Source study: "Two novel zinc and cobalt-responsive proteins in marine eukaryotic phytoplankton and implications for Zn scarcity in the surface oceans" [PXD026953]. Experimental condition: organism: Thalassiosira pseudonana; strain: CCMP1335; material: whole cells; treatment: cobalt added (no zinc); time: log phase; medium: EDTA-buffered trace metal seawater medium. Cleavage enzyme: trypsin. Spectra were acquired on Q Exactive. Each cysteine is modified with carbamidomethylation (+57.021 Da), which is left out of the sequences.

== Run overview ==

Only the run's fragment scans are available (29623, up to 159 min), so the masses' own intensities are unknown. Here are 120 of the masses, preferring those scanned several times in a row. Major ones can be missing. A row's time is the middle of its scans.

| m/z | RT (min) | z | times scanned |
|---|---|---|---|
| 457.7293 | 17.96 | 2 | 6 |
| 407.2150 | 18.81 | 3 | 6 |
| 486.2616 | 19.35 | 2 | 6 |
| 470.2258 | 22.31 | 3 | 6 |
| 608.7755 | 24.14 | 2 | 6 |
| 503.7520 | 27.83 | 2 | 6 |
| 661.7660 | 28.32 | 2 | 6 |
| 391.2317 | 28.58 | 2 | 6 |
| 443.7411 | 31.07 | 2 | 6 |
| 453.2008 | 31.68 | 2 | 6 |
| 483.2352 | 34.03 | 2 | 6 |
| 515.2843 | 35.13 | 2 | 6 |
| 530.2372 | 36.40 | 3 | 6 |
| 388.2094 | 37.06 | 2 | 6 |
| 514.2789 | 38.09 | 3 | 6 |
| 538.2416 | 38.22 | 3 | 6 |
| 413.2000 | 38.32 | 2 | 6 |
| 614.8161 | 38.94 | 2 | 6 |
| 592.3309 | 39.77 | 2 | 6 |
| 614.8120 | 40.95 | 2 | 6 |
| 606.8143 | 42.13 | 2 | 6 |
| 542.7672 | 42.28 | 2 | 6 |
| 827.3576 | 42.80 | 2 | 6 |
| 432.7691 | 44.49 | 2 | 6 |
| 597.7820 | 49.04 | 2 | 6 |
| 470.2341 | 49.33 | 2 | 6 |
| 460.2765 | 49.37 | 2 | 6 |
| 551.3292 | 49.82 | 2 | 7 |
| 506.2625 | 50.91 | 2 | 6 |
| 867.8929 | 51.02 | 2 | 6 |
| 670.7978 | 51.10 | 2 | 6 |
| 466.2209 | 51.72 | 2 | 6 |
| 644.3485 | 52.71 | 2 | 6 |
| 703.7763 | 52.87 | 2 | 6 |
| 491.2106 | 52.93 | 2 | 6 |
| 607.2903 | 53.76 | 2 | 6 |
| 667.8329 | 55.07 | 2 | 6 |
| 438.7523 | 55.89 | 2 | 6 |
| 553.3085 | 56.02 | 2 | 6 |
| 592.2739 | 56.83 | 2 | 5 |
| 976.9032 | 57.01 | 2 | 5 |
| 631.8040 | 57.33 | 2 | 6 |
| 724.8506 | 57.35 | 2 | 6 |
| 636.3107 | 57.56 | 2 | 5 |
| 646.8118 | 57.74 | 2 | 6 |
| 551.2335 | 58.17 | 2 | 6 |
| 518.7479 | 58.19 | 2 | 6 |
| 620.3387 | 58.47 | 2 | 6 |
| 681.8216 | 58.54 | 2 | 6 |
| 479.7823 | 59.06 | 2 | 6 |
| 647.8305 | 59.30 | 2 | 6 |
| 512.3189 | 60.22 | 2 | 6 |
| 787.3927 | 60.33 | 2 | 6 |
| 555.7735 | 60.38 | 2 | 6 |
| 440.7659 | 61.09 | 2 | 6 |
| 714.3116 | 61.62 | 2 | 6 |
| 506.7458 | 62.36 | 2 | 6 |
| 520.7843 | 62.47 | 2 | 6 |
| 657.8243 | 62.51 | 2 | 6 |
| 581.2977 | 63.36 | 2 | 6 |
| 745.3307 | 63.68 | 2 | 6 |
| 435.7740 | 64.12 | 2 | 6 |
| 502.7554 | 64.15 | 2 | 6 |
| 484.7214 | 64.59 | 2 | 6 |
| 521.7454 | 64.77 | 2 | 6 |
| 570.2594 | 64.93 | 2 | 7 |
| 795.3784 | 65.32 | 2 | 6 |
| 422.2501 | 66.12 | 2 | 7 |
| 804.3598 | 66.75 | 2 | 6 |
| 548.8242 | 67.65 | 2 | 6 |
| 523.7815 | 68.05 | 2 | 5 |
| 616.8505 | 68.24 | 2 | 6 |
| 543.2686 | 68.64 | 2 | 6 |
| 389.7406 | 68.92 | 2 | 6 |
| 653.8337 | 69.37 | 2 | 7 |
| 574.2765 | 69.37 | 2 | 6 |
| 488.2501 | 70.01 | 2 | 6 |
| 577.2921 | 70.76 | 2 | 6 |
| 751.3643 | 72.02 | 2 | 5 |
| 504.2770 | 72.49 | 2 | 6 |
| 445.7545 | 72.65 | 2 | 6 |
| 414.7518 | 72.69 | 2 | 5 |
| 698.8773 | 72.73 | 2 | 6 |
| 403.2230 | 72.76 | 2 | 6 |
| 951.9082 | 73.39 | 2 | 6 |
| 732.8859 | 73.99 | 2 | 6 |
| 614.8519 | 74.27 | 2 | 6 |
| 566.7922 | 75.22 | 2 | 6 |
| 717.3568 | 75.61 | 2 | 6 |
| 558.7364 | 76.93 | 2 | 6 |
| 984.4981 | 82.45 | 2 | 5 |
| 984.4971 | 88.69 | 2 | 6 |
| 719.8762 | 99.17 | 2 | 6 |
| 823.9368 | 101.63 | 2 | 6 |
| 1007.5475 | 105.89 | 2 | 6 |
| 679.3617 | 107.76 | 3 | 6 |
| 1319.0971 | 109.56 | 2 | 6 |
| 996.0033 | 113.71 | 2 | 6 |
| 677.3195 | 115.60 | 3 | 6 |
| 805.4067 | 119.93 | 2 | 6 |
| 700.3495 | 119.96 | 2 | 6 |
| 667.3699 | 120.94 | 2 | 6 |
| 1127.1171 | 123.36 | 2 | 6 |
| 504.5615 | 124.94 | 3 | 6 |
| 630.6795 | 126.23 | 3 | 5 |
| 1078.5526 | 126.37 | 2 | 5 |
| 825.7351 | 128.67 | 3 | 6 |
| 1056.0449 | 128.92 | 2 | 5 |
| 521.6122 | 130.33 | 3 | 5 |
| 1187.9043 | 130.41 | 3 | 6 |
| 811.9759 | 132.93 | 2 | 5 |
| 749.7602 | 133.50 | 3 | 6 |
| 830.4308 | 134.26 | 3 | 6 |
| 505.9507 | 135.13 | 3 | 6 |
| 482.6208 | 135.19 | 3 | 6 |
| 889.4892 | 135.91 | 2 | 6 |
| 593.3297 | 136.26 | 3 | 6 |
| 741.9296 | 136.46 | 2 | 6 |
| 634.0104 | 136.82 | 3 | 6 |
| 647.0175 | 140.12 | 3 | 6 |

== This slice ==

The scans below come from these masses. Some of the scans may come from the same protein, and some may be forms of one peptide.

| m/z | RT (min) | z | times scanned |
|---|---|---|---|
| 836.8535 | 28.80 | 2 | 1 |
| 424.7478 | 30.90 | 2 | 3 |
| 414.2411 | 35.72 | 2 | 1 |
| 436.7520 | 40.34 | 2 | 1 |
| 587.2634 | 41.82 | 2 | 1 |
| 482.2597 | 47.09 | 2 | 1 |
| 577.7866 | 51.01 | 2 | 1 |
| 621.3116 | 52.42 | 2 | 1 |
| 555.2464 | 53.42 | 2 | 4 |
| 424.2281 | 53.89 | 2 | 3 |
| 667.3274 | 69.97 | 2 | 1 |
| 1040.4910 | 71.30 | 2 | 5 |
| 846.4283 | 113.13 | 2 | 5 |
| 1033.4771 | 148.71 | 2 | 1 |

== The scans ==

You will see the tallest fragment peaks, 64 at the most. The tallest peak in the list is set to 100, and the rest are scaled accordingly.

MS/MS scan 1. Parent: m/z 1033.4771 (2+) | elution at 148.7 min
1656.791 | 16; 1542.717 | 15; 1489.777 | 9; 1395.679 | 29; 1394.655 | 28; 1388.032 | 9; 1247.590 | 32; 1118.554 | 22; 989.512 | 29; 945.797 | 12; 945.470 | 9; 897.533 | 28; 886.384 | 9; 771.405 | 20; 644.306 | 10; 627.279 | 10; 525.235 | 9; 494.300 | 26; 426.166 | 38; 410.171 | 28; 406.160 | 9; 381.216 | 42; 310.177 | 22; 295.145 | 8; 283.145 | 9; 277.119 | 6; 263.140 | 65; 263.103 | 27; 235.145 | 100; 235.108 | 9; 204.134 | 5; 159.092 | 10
Peak labels: y2 = 310.177; y3 = 381.216; y4 = 494.300; y6 = 771.405; y8 = 989.512; y9 = 1118.554; y10 = 1247.590; y11 = 1394.655; b2 = 263.140; b4 = 525.235; a2 = 235.145; int(AY) = 235.108; int(FD) = 263.103; int(FE) = 277.119; int(FF) = 295.145; int(FEE) = 406.160; int(FDF) = 410.171; int(YFD) = 426.166
Best candidate: VYFDFFEEAFNYIAYK
Match probability: 99%
Also possible: n/a

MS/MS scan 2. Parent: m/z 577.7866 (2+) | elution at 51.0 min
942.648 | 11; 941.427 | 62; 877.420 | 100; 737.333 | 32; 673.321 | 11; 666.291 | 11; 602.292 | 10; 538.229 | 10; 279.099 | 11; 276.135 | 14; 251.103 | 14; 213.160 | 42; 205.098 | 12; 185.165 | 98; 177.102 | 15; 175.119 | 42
Peak labels: y1 = 175.119; y4 = 538.229; y5 = 666.291; y6 = 737.333; y8 = 941.427; b2 = 213.160; y5-CH4SO = 602.292; y8-CH4SO = 877.420; a2 = 185.165; int(GF-CO) = 177.102; int(GF) = 205.098; int(GFA) = 276.135
Best candidate: LVGFAQM(ox)TDR isolated at M+1
Match probability: 99%
Also possible: n/a

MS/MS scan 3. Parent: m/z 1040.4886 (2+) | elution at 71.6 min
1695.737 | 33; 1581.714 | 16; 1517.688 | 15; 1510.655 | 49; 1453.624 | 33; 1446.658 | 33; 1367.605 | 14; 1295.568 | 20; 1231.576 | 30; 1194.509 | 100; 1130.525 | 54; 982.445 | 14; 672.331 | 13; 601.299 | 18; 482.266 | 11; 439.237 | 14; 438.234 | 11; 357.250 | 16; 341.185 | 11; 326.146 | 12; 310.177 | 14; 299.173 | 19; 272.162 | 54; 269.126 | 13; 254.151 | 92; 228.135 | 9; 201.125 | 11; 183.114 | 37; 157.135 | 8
Peak labels: y2 = 310.177; y3 = 438.234; y4 = 601.299; y5 = 672.331; y7 = 982.445; y9 = 1194.509; y10 = 1295.568; y12 = 1453.624; y13 = 1510.655; y14 = 1581.714; y15 = 1695.737; b2 = 201.125; b3 = 272.162; y9-CH4SO = 1130.525; y13-CH4SO = 1446.658; y14-CH4SO = 1517.688; b2-H2O = 183.114; b3-H2O = 254.151; b5-NH3 = 482.266; int(IN) = 228.135; int(AIN) = 299.173
Best candidate: LSAINAGSATPDYM(ox)AYQYK
Match probability: 99%
Also possible: n/a

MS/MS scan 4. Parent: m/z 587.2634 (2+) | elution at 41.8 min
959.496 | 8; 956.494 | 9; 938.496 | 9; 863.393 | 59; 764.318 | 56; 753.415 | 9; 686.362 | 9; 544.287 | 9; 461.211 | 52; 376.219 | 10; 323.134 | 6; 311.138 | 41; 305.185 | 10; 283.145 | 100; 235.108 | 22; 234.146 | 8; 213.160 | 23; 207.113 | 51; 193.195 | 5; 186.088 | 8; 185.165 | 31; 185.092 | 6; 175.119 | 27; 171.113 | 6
Peak labels: y1 = 175.119; y5 = 461.211; y8 = 764.318; y9 = 863.393; b2 = 311.138; a2 = 283.145
Best candidate: YFVSTDGGGDR
Match probability: 90%
Also possible: n/a

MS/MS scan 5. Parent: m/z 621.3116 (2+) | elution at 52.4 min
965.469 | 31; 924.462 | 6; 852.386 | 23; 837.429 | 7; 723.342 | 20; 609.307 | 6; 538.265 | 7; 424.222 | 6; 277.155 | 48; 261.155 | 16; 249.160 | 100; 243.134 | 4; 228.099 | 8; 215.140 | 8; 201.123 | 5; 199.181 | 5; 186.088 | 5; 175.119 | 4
Peak labels: y2 = 261.155; y3 = 424.222; y4 = 538.265; y5 = 609.307; y6 = 723.342; y7 = 852.386; y8 = 965.469; b2 = 277.155; a2 = 249.160; int(NA) = 186.088; int(LE-CO) = 215.140; int(LE) = 243.134
Best candidate: LYLENANYNK
Match probability: 99%
Also possible: n/a

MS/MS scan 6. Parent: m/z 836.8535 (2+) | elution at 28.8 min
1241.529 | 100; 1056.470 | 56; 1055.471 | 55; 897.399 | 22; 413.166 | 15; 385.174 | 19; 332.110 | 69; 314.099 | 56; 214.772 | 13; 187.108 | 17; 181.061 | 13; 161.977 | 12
Peak labels: y7 = 897.399; y9 = 1055.471; y11 = 1241.529; b3 = 332.110; b3-H2O = 314.099; b4-H2O = 413.166; y9 M+1 = 1056.470
Best candidate: ESDVGESAEYQNSEK isolated at M+1
Match probability: 90%
Also possible: n/a

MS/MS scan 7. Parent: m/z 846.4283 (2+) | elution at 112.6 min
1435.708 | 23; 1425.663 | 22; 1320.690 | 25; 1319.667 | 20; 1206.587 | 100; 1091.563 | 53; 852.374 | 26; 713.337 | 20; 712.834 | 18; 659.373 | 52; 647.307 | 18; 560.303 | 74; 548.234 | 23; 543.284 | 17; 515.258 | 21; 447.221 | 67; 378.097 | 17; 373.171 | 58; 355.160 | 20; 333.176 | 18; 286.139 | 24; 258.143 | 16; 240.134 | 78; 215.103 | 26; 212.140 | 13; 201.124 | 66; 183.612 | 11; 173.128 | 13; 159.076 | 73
Peak labels: y3 = 333.176; y4 = 447.221; y5 = 560.303; y6 = 659.373; y10 = 1091.563; y11 = 1206.587; y12 = 1319.667; b2 = 159.076; b3 = 258.143; b4 = 373.171; y5-NH3 = 543.284; b3-H2O = 240.134; b4-H2O = 355.160; int(TV-CO) = 173.128; int(TV) = 201.124; int(VD) = 215.103; int(IDG) = 286.139
Best candidate: GTVDIDGDFLVLNGEK
Match probability: 99%
Also possible: n/a

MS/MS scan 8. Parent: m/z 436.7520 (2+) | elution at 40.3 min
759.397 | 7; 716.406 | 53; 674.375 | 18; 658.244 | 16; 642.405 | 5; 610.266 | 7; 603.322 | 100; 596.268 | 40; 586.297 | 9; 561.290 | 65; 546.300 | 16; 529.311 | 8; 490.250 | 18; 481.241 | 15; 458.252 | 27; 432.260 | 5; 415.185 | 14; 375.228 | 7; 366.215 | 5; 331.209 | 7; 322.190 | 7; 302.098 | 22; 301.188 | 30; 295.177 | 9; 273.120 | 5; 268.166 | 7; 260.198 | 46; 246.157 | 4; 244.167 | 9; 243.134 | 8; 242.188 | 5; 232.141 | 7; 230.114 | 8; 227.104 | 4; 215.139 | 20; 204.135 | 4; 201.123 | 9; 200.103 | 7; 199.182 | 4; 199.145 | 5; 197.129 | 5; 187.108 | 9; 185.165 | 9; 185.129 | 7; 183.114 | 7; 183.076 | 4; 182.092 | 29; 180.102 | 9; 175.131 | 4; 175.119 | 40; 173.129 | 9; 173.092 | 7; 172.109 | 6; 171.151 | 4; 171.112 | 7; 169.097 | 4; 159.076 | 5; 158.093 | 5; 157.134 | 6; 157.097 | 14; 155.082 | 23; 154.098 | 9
Peak labels: y1 = 175.119; y2 = 232.141; y3 = 331.209; y4 = 432.260; y5 = 546.300; y6 = 603.322; y7 = 716.406; b2 = 157.097; y1-NH3 = 158.093; y6-NH3 = 586.297; a3 = 242.188; int(GNT) = 273.120
Best candidate: GVLGNTVGR
Match probability: 99%
Also possible: n/a

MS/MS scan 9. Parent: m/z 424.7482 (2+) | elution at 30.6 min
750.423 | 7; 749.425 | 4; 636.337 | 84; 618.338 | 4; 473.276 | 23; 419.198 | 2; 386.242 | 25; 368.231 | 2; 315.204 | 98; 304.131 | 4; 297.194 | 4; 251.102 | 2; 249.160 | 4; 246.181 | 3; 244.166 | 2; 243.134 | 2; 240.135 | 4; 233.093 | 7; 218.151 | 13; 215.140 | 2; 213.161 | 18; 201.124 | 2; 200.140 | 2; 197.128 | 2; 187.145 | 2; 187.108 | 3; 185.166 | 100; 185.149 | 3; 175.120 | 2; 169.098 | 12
Peak labels: y2 = 218.151; y3 = 315.204; y4 = 386.242; y5 = 473.276; y6 = 636.337; y7 = 749.425; b2 = 213.161; y2-H2O = 200.140; y2-NH3 = 201.124; y3-H2O = 297.194; y4-H2O = 368.231; a2 = 185.166; int(AP) = 169.098; int(YS-H2O) = 233.093; int(APA) = 240.135; int(YS) = 251.102; int(YSAP) = 419.198
Best candidate: VIYSAPAK
Match probability: 99%
Also possible: n/a

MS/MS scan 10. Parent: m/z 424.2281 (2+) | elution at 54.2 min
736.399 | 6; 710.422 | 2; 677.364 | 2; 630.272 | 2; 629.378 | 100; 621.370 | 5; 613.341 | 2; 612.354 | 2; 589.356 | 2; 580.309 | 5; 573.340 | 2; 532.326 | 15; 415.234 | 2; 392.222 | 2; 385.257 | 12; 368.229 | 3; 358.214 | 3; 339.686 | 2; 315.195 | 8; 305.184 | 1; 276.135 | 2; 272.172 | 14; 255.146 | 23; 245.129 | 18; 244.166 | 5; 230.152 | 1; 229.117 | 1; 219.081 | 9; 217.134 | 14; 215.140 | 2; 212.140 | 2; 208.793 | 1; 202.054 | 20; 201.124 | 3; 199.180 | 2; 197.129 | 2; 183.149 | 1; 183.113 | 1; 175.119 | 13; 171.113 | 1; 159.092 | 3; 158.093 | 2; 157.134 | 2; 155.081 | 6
Peak labels: y1 = 175.119; y2 = 272.172; y3 = 385.257; y4 = 532.326; y5 = 629.378; y5(2+) = 315.195; b2 = 219.081; y1-NH3 = 158.093; y2-NH3 = 255.146; y3-NH3 = 368.229; y5-NH3 = 612.354; b2-CH4SO = 155.081; int(PF-CO) = 217.134; int(PF) = 245.129; int(PFL) = 358.214
Best candidate: AM(ox)PFLPR
Match probability: 99%
Also possible: n/a

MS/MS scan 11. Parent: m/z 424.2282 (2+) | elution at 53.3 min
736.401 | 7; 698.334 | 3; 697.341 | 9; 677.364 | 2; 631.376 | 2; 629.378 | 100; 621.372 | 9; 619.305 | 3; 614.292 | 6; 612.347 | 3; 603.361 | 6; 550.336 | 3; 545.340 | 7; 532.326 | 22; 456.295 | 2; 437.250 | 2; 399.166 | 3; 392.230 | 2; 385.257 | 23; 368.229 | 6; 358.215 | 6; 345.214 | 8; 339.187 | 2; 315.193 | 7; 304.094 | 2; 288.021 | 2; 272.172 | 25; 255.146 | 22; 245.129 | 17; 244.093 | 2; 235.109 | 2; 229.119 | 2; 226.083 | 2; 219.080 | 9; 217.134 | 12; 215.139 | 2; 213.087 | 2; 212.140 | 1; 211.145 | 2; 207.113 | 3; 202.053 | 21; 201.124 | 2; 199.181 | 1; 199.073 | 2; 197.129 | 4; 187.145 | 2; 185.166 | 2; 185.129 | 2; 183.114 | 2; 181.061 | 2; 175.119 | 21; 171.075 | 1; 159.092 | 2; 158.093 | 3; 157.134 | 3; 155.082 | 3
Same precursor as scan 10. The peaks in common include scan 10's b2, y1, y2, y3, y4, y5 and y5(2+).
Peak labels: y1 = 175.119; y2 = 272.172; y3 = 385.257; y4 = 532.326; y5 = 629.378; y5(2+) = 315.193; b2 = 219.080; y1-NH3 = 158.093; y2-NH3 = 255.146; y3-NH3 = 368.229; y5-NH3 = 612.347; b2-CH4SO = 155.082; precursor-CH4SO(2+) = 392.230; int(LP) = 211.145; int(PF-CO) = 217.134; int(PF) = 245.129; int(PFL) = 358.215
Best candidate: AM(ox)PFLPR
Match probability: 99%
Also possible: n/a

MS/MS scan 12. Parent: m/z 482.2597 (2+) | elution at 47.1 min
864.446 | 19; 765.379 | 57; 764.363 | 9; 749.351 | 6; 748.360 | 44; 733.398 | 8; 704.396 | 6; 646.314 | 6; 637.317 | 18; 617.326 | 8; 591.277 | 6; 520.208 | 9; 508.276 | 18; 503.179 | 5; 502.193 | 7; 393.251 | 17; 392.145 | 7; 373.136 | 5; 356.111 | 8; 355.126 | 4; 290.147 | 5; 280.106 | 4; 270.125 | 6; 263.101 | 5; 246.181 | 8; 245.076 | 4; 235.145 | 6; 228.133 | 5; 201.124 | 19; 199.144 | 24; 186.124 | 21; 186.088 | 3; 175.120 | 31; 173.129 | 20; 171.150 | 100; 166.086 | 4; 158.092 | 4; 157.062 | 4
Peak labels: y2 = 246.181; y3 = 393.251; y4 = 508.276; y5 = 637.317; y6 = 765.379; y7 = 864.446; b2 = 199.144; a2 = 171.150; int(VQ) = 228.133; int(ED) = 245.076; int(DF) = 263.101; int(QED-H2O) = 355.126; int(QED) = 373.136; int(EDF) = 392.145; int(QEDF) = 520.208
Best candidate: VVQEDFVK
Match probability: 99%
Also possible: n/a

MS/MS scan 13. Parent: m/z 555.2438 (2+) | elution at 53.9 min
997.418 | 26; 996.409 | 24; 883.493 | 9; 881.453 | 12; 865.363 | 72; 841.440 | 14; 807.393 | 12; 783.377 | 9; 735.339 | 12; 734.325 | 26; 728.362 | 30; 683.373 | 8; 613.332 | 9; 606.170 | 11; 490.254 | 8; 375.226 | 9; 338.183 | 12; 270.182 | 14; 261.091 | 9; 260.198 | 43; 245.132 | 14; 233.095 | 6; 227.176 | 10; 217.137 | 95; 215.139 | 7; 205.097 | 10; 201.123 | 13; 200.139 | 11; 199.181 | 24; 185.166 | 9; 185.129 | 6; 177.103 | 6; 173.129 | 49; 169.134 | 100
Peak labels: y2 = 260.198; y3 = 375.226; y4 = 490.254; y6 = 734.325; y7 = 865.363; y8 = 996.409; b2 = 245.132; a2 = 217.137; y8 M+1 = 997.418
Best candidate: IMMEDDDIK
Match probability: 99%
Also possible: n/a

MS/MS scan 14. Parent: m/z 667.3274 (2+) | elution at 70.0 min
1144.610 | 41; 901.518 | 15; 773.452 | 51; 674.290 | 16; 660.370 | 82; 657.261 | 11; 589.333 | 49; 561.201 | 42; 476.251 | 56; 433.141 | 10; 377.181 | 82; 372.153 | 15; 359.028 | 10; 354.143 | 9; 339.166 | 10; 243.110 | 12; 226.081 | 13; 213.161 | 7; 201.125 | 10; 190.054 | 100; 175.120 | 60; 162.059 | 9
Peak labels: y1 = 175.120; y3 = 377.181; y4 = 476.251; y5 = 589.333; y6 = 660.370; y7 = 773.452; y8 = 901.518; y10 = 1144.610; b1 = 190.054; b3 = 433.141; b4 = 561.201; b5 = 674.290; b5-NH3 = 657.261; a1 = 162.059; int(LV) = 213.161; int(NQ) = 243.110; int(ENQ-H2O) = 354.143; int(ENQ) = 372.153
Best candidate: (ac)-M(ox)ENQLALVSDR
Match probability: 99%
Also possible: n/a

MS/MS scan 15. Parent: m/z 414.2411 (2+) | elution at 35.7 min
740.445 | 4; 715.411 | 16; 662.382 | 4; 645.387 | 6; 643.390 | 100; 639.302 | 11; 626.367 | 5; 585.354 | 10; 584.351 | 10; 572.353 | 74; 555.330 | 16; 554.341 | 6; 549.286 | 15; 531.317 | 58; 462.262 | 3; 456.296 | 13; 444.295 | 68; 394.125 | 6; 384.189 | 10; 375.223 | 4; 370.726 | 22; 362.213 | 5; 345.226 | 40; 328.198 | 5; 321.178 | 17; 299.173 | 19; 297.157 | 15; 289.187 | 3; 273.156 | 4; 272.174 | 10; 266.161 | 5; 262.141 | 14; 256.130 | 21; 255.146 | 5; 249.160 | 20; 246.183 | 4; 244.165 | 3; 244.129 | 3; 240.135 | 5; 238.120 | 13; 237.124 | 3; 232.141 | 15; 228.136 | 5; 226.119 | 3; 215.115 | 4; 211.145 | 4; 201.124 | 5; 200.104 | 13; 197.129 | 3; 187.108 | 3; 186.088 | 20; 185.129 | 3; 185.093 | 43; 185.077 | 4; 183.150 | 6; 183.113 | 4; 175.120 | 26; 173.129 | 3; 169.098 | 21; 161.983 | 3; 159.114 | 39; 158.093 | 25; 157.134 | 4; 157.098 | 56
Peak labels: y1 = 175.120; y2 = 232.141; y3 = 345.226; y4 = 444.295; y5 = 572.353; y6 = 643.390; y7 = 740.445; y7(2+) = 370.726; b2 = 185.093; b3 = 256.130; b4 = 384.189; y1-NH3 = 158.093; y2-NH3 = 215.115; y3-NH3 = 328.198; y5-NH3 = 555.330; y6-NH3 = 626.367; y7-NH3(2+) = 362.213; b3-H2O = 238.120; a2 = 157.098; a3 = 228.136; int(PA) = 169.098; int(AQ) = 200.104; int(PAQ) = 297.157; int(AQV) = 299.173
Best candidate: SPAQVLGR
Match probability: 99%
Also possible: n/a

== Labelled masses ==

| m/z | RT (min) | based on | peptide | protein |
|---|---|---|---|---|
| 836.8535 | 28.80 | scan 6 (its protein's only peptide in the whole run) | ESDVGESAEYQNSEK isolated at M+1 | Cation efflux protein transmembrane domain-containing protein (B8C1E7) (rests on one peptide) |
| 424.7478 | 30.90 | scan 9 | VIYSAPAK | GAPD1 |
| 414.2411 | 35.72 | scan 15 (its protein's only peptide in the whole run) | SPAQVLGR | Aldo-keto reductase (B8C368) (rests on one peptide) |
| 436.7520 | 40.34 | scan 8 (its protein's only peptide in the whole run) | GVLGNTVGR | protochlorophyllide reductase (B8BRL0) (rests on one peptide) |
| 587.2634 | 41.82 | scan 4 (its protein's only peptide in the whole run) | YFVSTDGGGDR | FAD-binding domain-containing protein (B8C448) (rests on one peptide) |
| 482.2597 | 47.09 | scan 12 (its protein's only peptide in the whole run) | VVQEDFVK | RPT2 (rests on one peptide) |
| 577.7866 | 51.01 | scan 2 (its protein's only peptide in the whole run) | LVGFAQM(ox)TDR isolated at M+1 | N-acetyltransferase domain-containing protein (B8BSQ4) (rests on one peptide) |
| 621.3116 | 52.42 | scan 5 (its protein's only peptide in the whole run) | LYLENANYNK | Protein kinase domain-containing protein (B8BZJ3) (rests on one peptide) |
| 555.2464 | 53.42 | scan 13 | IMMEDDDIK | GAPD1 |
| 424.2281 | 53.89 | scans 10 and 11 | AM(ox)PFLPR | Lhcr11 |
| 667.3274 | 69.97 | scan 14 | (ac)-M(ox)ENQLALVSDR | Uncharacterized protein (B8BUI9) |
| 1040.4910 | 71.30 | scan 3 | LSAINAGSATPDYM(ox)AYQYK | GAPD1 |
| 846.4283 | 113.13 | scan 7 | GTVDIDGDFLVLNGEK | GAPD1 |
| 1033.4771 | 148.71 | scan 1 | VYFDFFEEAFNYIAYK | Uncharacterized protein (B8BUI9) |

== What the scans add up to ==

- Scans 1 and 14: 2 peptides of Uncharacterized protein (THAPSDRAFT_2496, B8BUI9, Thalassiosira pseudonana). These scans cover residues 1-11 and 59-74 of its 121 residues.
- Scans 3, 7, 9 and 13: 4 peptides of Glyceraldehyde-3-phosphate dehydrogenase (GAPD1, B8BQU2, Thalassiosira pseudonana). These scans cover residues 55-82, 92-107 and 153-160 of its 375 residues.